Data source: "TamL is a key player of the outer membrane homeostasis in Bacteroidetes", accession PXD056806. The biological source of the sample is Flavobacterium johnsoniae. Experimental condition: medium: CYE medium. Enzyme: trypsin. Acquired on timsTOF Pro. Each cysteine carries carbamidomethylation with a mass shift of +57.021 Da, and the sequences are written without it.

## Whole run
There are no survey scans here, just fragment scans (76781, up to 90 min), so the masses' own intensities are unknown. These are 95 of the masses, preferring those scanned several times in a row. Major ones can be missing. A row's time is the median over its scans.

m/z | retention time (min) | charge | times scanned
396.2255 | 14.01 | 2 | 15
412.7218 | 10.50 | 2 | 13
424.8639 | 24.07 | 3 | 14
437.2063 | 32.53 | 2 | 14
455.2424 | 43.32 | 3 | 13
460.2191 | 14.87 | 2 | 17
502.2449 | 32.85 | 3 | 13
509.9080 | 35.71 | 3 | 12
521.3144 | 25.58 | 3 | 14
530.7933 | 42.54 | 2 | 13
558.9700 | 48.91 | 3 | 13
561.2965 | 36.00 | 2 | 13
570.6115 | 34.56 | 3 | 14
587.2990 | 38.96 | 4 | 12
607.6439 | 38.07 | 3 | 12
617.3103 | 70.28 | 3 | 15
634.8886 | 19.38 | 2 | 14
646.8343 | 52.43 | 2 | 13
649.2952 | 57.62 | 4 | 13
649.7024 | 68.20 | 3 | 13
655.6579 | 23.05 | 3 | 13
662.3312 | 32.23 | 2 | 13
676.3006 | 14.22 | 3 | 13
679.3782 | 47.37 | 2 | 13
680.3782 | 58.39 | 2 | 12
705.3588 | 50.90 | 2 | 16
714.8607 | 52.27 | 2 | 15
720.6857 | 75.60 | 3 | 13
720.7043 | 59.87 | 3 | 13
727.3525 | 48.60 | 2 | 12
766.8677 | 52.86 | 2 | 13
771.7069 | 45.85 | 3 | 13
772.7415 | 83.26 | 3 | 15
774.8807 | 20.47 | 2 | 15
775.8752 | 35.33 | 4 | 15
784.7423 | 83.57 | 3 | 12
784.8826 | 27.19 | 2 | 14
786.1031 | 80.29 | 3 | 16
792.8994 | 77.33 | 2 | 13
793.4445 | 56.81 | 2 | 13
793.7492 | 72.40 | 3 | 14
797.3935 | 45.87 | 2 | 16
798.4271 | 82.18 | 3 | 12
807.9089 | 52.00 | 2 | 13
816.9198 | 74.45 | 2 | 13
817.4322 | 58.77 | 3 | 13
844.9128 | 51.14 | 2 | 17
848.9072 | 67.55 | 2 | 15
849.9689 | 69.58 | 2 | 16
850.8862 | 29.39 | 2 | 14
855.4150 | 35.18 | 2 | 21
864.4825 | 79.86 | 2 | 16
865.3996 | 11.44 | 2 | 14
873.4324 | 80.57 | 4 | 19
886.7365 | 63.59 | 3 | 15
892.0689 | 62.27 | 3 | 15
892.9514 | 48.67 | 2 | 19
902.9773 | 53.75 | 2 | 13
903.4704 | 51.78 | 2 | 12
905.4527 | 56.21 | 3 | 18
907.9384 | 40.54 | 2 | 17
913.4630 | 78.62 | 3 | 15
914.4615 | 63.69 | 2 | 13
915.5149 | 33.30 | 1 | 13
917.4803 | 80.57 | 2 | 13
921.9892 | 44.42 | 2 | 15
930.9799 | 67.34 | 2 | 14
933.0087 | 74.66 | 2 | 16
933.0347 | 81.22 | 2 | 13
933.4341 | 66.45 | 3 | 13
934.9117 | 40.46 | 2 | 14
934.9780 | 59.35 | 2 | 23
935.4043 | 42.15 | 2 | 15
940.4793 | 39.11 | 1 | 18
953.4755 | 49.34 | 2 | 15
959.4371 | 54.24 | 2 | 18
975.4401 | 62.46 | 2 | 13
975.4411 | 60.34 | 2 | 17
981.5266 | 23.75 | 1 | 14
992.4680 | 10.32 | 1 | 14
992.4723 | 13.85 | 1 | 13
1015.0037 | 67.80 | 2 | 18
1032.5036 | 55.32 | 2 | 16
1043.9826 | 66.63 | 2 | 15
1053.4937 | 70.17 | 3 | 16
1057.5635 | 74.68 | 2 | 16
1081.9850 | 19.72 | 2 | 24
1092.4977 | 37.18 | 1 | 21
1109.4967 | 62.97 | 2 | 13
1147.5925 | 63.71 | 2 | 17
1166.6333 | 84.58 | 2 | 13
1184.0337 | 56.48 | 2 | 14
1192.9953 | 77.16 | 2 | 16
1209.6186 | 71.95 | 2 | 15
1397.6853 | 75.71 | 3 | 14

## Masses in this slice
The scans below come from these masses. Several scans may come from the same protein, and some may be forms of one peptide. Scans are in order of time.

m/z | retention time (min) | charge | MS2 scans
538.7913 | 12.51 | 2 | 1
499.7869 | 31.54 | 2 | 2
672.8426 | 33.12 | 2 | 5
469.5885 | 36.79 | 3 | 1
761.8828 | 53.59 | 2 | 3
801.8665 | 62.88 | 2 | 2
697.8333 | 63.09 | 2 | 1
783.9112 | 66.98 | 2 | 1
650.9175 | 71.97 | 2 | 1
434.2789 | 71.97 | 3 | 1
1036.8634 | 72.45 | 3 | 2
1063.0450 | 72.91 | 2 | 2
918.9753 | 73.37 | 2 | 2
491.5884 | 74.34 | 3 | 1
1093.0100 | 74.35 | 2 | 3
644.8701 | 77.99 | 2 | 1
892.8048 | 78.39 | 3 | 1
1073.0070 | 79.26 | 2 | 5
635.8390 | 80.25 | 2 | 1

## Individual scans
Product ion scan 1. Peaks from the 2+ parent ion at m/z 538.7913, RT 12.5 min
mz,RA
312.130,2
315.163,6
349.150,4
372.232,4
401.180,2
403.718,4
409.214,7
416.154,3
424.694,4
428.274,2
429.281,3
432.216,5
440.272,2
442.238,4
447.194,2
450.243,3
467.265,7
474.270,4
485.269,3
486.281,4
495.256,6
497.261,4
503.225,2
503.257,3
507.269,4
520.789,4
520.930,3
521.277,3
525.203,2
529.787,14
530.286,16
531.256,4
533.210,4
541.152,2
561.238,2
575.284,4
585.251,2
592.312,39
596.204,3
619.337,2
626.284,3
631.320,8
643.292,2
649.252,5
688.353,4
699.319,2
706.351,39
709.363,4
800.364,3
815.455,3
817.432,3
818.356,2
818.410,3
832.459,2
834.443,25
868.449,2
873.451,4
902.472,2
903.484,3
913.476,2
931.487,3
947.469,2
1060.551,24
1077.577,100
Fragment ions:
706.351 → y6
592.312 → y5
834.443 → y7
530.286 → precursor-NH3++
529.787 → precursor-H2O++
409.214 → y7-NH3++
467.265 → b4-H2O
315.163 → y3-NH3
495.256 → y4
873.451 → b7
349.150 → int. YQG
474.270 → y8++
575.284 → y5-NH3
817.432 → y7-NH3
485.269 → b4
503.225 → int. NPYQ
Best candidate: EIKNPYQGK
ID confidence: almost certain

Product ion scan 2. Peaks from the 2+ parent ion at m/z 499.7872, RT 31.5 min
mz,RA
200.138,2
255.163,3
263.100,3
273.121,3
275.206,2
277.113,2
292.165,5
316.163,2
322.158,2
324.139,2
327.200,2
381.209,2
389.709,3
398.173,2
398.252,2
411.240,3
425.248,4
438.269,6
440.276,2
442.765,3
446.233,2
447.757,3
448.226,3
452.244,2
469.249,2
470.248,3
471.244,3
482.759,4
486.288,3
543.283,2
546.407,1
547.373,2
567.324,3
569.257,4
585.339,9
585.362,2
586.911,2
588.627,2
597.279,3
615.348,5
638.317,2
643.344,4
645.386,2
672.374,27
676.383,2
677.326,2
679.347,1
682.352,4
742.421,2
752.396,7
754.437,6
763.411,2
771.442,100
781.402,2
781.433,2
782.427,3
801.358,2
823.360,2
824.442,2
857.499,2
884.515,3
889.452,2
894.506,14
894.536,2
Fragment ions:
771.442 → y6
672.374 → y5
585.339 → y4
438.269 → y3
292.165 → int. YK
884.515 → y7
567.324 → y4-H2O
442.765 → y7++
543.283 → b5-H2O
200.138 → a2
327.200 → b3
275.206 → y2
398.173 → int. SFY
Best candidate: NIVSFYKK
ID confidence: almost certain

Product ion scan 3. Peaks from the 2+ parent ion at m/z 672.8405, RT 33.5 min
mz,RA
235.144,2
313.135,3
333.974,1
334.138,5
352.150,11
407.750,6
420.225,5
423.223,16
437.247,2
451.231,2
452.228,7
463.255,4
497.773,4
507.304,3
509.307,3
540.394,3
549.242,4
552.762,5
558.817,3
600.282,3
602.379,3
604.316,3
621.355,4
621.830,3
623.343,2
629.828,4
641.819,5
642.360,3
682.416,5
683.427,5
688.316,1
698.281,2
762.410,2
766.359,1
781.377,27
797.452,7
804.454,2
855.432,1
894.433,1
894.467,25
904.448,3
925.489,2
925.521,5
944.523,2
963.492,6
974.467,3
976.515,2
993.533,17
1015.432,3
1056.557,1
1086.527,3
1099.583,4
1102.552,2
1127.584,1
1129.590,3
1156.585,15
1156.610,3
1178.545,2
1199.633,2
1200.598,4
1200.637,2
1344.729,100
Fragment ions:
781.377 → y6
894.467 → y7
993.533 → y8
1156.585 → y9
352.150 → b3
334.138 → b3-H2O
621.355 → y5
604.316 → y5-NH3
507.304 → y4
976.515 → y8-NH3
Best candidate: STYVICNGFKR
ID confidence: almost certain
Another precursor seems to contribute: ILRAIDDQMAAK (2+, m/z 672.87): y4 420.225, b7 797.452, b9 1056.557, b10 1127.584

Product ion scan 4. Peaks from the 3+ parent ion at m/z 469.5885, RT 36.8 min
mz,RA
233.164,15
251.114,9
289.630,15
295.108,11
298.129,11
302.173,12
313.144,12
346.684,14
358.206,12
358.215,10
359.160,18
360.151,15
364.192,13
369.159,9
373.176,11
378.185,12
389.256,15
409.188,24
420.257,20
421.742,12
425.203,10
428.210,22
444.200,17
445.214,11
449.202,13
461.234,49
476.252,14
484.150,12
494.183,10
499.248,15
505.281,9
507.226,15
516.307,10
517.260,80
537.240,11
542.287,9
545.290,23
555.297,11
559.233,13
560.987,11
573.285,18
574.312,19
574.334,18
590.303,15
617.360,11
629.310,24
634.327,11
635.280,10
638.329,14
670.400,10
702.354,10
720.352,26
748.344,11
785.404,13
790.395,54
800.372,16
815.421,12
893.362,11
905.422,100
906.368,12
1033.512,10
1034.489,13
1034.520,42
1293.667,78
Fragment ions:
905.422 → y8
517.260 → y9++
1293.667 → y11
790.395 → y7
461.234 → y4
428.210 → int. INEA
574.312 → y5
389.256 → int. FLK
233.164 → a2
638.329 → y11-H2O++
815.421 → b7-H2O
617.360 → b5
1033.512 → y9
Best candidate: IFLKDSEINEAK
ID confidence: almost certain

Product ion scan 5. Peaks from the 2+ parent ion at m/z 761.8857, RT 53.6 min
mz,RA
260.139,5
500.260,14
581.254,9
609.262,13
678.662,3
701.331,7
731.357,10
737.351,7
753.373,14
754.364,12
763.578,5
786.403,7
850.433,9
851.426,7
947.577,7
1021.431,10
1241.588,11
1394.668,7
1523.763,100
Fragment ions:
753.373 → precursor-NH3++
850.433 → y7
737.351 → y6
786.403 → b6
1394.668 → y11
Best candidate: KETWQIFENEAK
ID confidence: highly likely

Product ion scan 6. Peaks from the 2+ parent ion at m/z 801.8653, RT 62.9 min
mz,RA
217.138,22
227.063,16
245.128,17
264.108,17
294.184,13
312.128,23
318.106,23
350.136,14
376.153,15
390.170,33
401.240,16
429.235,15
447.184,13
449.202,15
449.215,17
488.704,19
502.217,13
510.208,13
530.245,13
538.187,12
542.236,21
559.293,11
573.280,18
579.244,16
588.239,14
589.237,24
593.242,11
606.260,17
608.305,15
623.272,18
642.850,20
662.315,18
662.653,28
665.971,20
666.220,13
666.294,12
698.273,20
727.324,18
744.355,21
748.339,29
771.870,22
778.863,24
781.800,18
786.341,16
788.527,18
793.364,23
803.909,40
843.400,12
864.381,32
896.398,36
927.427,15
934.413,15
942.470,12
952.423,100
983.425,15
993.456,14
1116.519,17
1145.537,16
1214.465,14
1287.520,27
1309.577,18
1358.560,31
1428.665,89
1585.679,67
Fragment ions:
1428.665 → y11
864.381 → b7
312.128 → b3
793.364 → precursor-NH3++
1309.577 → b11
608.305 → y5
376.153 → b6++
588.239 → b5
294.184 → y2
Best candidate: SSHFEYIMNEAFK
ID confidence: almost certain

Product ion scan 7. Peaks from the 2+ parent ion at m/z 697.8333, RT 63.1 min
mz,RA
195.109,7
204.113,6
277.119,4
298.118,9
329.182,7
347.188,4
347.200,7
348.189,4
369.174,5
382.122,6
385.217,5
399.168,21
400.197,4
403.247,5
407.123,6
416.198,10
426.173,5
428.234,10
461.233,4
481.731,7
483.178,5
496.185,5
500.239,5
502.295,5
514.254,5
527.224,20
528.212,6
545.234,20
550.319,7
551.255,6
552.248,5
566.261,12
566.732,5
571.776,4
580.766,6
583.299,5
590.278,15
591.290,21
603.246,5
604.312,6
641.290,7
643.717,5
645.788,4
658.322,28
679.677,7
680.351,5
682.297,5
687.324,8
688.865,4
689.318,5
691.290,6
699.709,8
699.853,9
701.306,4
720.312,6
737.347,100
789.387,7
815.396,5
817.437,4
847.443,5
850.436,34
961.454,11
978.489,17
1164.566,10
Fragment ions:
737.347 → y6
850.436 → y7
658.322 → b5
399.168 → b3-H2O
545.234 → b4
527.224 → b4-H2O
978.489 → y8
590.278 → y5
961.454 → y8-NH3
1164.566 → y9
329.182 → y3-H2O
641.290 → b5-NH3
720.312 → y6-NH3
528.212 → b4-NH3
689.318 → precursor-NH3++
369.174 → y6++
277.119 → int. FE
461.233 → y4
347.188 → y3
Best candidate: ETWQIFENEAK
ID confidence: almost certain

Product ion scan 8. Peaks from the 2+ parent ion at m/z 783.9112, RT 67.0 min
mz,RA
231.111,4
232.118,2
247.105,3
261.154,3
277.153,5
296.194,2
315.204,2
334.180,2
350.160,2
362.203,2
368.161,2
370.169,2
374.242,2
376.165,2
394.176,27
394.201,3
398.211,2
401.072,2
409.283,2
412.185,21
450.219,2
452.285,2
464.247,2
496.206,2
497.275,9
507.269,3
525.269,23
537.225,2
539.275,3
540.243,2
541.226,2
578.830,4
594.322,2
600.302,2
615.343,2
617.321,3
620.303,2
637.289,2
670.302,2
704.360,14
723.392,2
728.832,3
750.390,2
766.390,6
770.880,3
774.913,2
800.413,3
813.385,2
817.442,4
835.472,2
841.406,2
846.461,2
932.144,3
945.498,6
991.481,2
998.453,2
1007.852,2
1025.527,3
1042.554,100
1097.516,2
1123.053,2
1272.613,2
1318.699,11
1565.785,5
Fragment ions:
1042.554 → y9
394.176 → b3-H2O
525.269 → b4
412.185 → b3
704.360 → y6
1318.699 → y11
497.275 → a4
945.498 → y8
277.153 → int. YL
231.111 → b2-H2O
817.442 → y7
261.154 → y2
800.413 → y7-NH3
1025.527 → y9-NH3
617.321 → y5
507.269 → b4-H2O
464.247 → y8-H2O++
374.242 → y3
774.913 → precursor-H2O++
750.390 → b6
600.302 → y5-NH3
452.285 → int. LPQI
Best candidate: FTYLPQISENINK
ID confidence: almost certain

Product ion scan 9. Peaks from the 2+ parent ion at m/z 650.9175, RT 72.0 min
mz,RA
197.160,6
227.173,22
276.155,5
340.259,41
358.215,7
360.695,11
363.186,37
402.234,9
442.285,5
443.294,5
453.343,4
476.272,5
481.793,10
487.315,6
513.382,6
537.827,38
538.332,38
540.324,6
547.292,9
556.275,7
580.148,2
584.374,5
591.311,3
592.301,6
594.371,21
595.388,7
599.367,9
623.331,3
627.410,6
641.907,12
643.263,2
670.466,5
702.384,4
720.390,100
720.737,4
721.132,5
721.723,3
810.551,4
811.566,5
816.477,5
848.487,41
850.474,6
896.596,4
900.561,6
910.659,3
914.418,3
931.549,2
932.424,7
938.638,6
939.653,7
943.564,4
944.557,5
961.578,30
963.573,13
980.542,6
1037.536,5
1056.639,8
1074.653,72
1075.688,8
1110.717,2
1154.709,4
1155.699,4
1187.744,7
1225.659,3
Fragment ions:
720.390 → y6
1074.653 → y9
340.259 → b3
848.487 → y7
538.332 → y9++ M+1
537.827 → y9++
363.186 → y3
961.578 → y8
227.173 → b2
594.371 → y10++
641.907 → precursor-H2O++
360.695 → y6++
1056.639 → y9-H2O
1187.744 → y10
938.638 → b8
476.272 → y4
276.155 → y2
944.557 → y8-NH3
943.564 → y8-H2O
453.343 → b4
702.384 → y6-H2O
1154.709 → b10
623.331 → y5
Best candidate: LLLLKPFISEK
ID confidence: almost certain

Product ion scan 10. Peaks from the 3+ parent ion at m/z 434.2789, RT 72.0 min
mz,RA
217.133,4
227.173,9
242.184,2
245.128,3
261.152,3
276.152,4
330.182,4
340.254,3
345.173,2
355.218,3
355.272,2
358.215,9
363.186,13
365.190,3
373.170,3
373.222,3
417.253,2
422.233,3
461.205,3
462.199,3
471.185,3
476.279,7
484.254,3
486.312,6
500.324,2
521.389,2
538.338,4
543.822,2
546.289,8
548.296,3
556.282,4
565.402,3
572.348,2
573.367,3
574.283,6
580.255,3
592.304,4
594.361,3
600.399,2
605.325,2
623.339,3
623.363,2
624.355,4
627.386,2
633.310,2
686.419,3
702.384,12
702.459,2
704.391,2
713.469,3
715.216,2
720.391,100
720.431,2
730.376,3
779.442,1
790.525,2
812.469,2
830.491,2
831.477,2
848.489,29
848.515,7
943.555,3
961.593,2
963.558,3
The same neutral mass as scan 9, in a different charge state and at about the same time. The peaks in common include that scan's b2, b3, y2, y3, y4, y5, y6 and y7.
Fragment ions:
720.391 → y6
848.489 → y7
363.186 → y3
702.384 → y6-H2O
227.173 → b2
476.279 → y4
574.283 → int. PFISE
217.133 → int. PF-CO
276.152 → y2
245.128 → int. PF
943.555 → y8-H2O
340.254 → b3
373.222 → int. KPF
623.339 → y5
830.491 → y7-H2O
605.325 → y5-H2O
242.184 → int. LK
355.272 → int. LLK
345.173 → y3-H2O
831.477 → y7-NH3
Best candidate: LLLLKPFISEK
ID confidence: almost certain

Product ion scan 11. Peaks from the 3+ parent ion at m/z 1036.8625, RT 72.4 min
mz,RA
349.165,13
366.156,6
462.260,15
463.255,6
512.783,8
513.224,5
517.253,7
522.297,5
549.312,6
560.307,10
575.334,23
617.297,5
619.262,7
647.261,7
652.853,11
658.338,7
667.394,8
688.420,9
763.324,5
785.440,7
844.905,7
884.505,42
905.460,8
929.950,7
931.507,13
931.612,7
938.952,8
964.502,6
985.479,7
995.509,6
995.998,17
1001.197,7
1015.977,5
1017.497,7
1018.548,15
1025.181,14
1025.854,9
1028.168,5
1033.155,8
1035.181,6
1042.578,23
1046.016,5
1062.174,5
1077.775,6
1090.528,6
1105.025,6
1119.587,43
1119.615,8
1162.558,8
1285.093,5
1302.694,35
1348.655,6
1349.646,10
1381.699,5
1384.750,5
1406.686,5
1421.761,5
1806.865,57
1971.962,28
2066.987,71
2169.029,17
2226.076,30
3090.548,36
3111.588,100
Fragment ions:
2066.987 → y18
1806.865 → y16
1119.587 → y10
884.505 → b8
1302.694 → b12
1971.962 → b18-H2O
575.334 → y5
1042.578 → b10
1018.548 → y9
462.260 → y4
931.507 → y8
349.165 → y3
560.307 → y10++
688.420 → y6
1162.558 → y21++
938.952 → b17++
512.783 → b10-H2O++
844.905 → b15++
985.479 → y17++
929.950 → b17-H2O++
785.440 → b7
1348.655 → y24++
995.509 → b18++
1046.016 → b19++
Best candidate: SLVIKDEVGTPYPCESTITSDQLILDSK
ID confidence: almost certain

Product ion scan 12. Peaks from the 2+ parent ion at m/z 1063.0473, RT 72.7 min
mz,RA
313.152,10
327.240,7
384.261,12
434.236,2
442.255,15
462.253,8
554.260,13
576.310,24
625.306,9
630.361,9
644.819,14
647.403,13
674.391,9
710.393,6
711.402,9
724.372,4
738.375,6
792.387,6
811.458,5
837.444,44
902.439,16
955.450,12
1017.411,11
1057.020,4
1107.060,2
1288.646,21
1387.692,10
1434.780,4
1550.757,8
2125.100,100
Fragment ions:
837.444 → b8
1288.646 → y12
644.819 → y12++
1387.692 → y13
462.253 → y4
1550.757 → y14
738.375 → b7
1434.780 → b14
Best candidate: IAGLGYYVPSNVVTNDDLSK
ID confidence: highly likely

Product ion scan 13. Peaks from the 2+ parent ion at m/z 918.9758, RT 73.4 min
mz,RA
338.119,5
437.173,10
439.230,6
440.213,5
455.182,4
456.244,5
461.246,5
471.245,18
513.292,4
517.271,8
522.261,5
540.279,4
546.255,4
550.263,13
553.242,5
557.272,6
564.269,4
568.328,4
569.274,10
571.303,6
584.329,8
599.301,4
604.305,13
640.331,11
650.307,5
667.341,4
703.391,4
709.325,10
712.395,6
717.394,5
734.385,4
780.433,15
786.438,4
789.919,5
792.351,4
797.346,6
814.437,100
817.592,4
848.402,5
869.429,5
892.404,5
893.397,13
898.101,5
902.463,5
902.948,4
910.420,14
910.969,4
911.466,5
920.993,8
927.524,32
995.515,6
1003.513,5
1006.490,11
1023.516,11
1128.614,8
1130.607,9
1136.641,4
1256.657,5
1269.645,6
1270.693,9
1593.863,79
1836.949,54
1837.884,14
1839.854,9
Fragment ions:
814.437 → y7
1593.863 → y14
1836.949 → precursor
927.524 → y8
910.420 → b8
893.397 → b8-NH3
604.305 → y5
550.263 → b5-H2O
1006.490 → b9-NH3
640.331 → int. PLSNEV
1023.516 → b9
437.173 → b4-H2O
517.271 → y4
797.346 → b7
995.515 → a9
439.230 → int. NPNI
456.244 → int. IDNI
717.394 → y6
440.213 → int. PNID
892.404 → b8-H2O
1136.641 → y10-H2O
667.341 → int. PNIDNI
455.182 → b4
Best candidate: ENPNIDNIIPLSNEVR
ID confidence: almost certain

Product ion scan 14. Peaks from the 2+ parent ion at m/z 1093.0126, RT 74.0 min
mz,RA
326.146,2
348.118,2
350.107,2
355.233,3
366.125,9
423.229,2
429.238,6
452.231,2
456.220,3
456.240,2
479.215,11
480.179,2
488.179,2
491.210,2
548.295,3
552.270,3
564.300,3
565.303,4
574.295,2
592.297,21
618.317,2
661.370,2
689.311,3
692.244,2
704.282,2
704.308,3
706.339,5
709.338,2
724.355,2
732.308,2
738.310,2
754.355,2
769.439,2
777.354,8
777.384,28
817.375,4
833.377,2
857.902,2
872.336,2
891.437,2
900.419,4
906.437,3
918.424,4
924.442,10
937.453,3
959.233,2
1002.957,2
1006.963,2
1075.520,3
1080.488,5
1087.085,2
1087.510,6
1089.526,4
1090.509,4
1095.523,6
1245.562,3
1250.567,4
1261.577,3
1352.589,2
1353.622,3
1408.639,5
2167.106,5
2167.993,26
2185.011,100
Fragment ions:
2185.011 → precursor
777.384 → y6
592.297 → b5
479.215 → b4
924.442 → y7
366.125 → b3
1087.510 → y8
1080.488 → b9-H2O
1408.639 → b11
706.339 → b6
817.375 → b7-NH3
918.424 → b8-NH3
1250.567 → y9
689.311 → b6-NH3
906.437 → y7-H2O
564.300 → a5
552.270 → y4
1261.577 → b10
348.118 → b3-H2O
1002.957 → y16-NH3++
574.295 → b5-H2O
423.229 → y3
Best candidate: YSDLINQTYYFPQEEFK
ID confidence: almost certain

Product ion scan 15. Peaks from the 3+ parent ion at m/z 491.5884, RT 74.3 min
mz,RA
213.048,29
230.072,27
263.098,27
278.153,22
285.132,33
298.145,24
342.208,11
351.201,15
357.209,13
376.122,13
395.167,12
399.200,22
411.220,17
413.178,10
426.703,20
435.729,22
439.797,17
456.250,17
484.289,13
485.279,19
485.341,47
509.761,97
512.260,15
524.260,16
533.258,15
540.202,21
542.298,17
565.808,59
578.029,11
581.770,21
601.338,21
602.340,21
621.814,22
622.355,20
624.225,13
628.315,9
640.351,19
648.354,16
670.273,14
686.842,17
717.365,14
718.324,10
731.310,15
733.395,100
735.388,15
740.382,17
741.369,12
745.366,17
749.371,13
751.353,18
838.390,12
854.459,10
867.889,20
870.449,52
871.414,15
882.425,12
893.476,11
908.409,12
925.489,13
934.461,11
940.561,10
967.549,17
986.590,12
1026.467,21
Fragment ions:
733.395 → y6
565.808 → y9++
870.449 → y7
213.048 → b2-NH3
278.153 → y2
435.729 → y7++
601.338 → y5-H2O
622.355 → y10++
456.250 → b4
740.382 → b6
533.258 → b9-NH3++
Best candidate: DNLLFHNIDLMK
ID confidence: almost certain

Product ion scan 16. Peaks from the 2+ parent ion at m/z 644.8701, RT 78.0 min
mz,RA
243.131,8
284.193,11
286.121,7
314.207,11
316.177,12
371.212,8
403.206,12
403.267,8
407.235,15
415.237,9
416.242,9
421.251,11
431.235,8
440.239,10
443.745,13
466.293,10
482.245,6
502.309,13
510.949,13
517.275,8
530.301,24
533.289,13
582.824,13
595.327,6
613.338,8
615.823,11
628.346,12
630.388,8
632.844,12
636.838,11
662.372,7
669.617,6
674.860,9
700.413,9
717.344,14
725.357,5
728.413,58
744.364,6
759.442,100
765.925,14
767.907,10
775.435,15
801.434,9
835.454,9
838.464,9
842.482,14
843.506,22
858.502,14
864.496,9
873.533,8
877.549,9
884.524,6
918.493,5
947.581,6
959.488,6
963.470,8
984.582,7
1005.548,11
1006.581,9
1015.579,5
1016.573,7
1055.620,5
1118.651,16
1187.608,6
Fragment ions:
759.442 → y7
530.301 → b5
1118.651 → y10
858.502 → y8
502.309 → a5
284.193 → b3
421.251 → y8-NH3++
1005.548 → y9
864.496 → b9-CH4SO
431.235 → b4
613.338 → int. PMGLTL
286.121 → int. PMG
Best candidate: GILM(ox)VPMGLTLK
ID confidence: highly likely

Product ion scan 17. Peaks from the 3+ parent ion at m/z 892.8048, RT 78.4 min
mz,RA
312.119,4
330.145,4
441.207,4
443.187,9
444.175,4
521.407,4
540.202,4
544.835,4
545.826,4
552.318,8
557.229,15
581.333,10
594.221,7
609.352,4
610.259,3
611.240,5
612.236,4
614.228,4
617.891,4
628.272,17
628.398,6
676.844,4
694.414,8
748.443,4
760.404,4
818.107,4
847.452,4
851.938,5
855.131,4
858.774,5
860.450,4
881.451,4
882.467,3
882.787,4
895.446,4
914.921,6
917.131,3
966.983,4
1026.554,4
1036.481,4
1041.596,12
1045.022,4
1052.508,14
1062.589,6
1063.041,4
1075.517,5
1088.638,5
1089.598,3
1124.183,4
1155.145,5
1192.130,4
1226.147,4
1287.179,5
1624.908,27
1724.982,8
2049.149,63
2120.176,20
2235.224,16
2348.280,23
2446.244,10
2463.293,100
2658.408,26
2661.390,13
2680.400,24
Fragment ions:
2463.293 → y22
2049.149 → y18
1624.908 → y14
2348.280 → y21
2120.176 → y19
628.272 → b6
557.229 → b5
1052.508 → b10
1041.596 → y9
2446.244 → y22-NH3
581.333 → y5
443.187 → b4
694.414 → y6
611.240 → b6-NH3
312.119 → b3-NH3
540.202 → b5-NH3
610.259 → b6-H2O
Best candidate: NVDNNAPDLVLNKNNTFVISLFSK
ID confidence: highly likely

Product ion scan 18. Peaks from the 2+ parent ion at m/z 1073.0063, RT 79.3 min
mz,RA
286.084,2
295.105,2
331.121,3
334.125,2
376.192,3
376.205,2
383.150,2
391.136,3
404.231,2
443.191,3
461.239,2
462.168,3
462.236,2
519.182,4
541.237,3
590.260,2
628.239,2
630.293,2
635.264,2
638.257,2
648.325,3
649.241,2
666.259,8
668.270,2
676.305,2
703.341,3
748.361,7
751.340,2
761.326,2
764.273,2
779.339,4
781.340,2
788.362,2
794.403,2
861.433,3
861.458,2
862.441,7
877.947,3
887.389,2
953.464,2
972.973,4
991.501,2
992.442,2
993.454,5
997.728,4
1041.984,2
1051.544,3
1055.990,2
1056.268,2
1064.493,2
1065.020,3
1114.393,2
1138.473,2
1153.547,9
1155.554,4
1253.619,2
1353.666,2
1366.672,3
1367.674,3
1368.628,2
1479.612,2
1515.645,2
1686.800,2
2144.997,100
Fragment ions:
2144.997 → precursor
1153.547 → y9
666.259 → b7
748.361 → y6
779.339 → b8
519.182 → b6
1367.674 → y11 M+1
391.136 → b4
462.168 → b5
1366.672 → y11
877.947 → y15++
861.458 → y7
1064.493 → precursor-NH3++
761.326 → b8-H2O
992.442 → b10
461.239 → y4
1138.473 → b11-NH3
630.293 → y5-NH3
Best candidate: SDMGAGFLNVYELTWEGQK
ID confidence: almost certain

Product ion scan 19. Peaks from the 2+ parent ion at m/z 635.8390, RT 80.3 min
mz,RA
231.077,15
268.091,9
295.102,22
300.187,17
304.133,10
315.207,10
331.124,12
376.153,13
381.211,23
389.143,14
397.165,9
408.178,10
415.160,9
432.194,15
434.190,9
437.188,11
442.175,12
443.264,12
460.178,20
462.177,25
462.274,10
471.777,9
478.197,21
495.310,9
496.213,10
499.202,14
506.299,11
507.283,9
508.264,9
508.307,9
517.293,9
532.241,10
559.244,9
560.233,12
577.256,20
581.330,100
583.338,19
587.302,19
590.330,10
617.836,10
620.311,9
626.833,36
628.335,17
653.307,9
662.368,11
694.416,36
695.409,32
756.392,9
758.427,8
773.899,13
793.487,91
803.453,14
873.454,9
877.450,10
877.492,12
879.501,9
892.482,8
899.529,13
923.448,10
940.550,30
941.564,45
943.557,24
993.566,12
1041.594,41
Against scan 17, the neutral mass is about 1405.73 Da lighter. Shared peaks include scan 17's y5, y6 and y9.
Fragment ions:
581.330 → y5
793.487 → y7
1041.594 → y9
694.416 → y6
626.833 → precursor-H2O++
940.550 → y8
381.211 → y3
478.197 → b4
577.256 → b5
460.178 → b4-H2O
331.124 → b3
560.233 → b5-NH3
462.274 → y8-NH3++
559.244 → b5-H2O
Best candidate: NN(deam)TFVISLFSK
ID confidence: more likely than not
Also possible: N(deam)NTFVISLFSK (less likely)

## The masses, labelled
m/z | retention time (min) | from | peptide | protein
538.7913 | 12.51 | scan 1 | EIKNPYQGK | Hypothetical lipoprotein (A5FFE1)
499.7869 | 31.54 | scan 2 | NIVSFYKK | Arginine decarboxylase (A0A1M6TK70)
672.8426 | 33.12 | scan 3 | STYVICNGFKR | Arginine decarboxylase (A0A1M6TK70)
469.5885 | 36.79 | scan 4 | IFLKDSEINEAK | Heptosyltransferase-2 (A0A1M5P7M6)
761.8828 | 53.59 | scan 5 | KETWQIFENEAK | Heptosyltransferase-2 (A0A1M5P7M6)
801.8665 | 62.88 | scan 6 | SSHFEYIMNEAFK | Arginine decarboxylase (A0A1M6TK70)
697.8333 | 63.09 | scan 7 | ETWQIFENEAK | Heptosyltransferase-2 (A0A1M5P7M6)
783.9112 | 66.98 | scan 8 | FTYLPQISENINK | Arginine decarboxylase (A0A1M6TK70)
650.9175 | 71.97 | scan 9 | LLLLKPFISEK | Heptosyltransferase-2 (A0A1M5P7M6)
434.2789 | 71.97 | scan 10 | LLLLKPFISEK | Heptosyltransferase-2 (A0A1M5P7M6)
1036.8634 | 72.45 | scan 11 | SLVIKDEVGTPYPCESTITSDQLILDSK | Lipocalin-like domain-containing protein (A0A1M5SW54)
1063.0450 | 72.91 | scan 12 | IAGLGYYVPSNVVTNDDLSK | fabH
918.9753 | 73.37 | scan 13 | ENPNIDNIIPLSNEVR | Heptosyltransferase-2 (A0A1M5P7M6)
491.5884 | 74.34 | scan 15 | DNLLFHNIDLMK | Arginine decarboxylase (A0A1M6TK70)
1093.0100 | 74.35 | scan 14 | YSDLINQTYYFPQEEFK | Arginine decarboxylase (A0A1M6TK70)
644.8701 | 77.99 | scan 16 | GILM(ox)VPMGLTLK | Hypothetical lipoprotein (A5FE51)
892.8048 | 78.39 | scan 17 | NVDNNAPDLVLNKNNTFVISLFSK | Hypothetical lipoprotein (A5FE51)
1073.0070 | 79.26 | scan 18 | SDMGAGFLNVYELTWEGQK | Hypothetical lipoprotein (A5FE51)
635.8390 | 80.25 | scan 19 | NN(deam)TFVISLFSK (site uncertain) | Hypothetical lipoprotein (A5FE51)

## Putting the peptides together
- Scans 2, 3, 6, 8, 14 and 15: 6 peptides of Arginine decarboxylase (SAMN05444388_11542, A0A1M6TK70). These scans cover residues 5-21, 25-36, 47-59, 85-97, 125-135 and 201-208 of its 467 residues.
- Scans 4, 5, 7, 9, 10 and 13: 5 peptides of Heptosyltransferase-2 (SAMN05444388_105265, A0A1M5P7M6). These scans cover residues 47-62, 138-148, 156-167 and 292-303 of its 354 residues.
- Scans 16, 17, 18 and 19: 4 peptides of Hypothetical lipoprotein (Fjoh_3511, A5FE51). These scans cover residues 26-49, 106-124 and 137-148 of its 150 residues.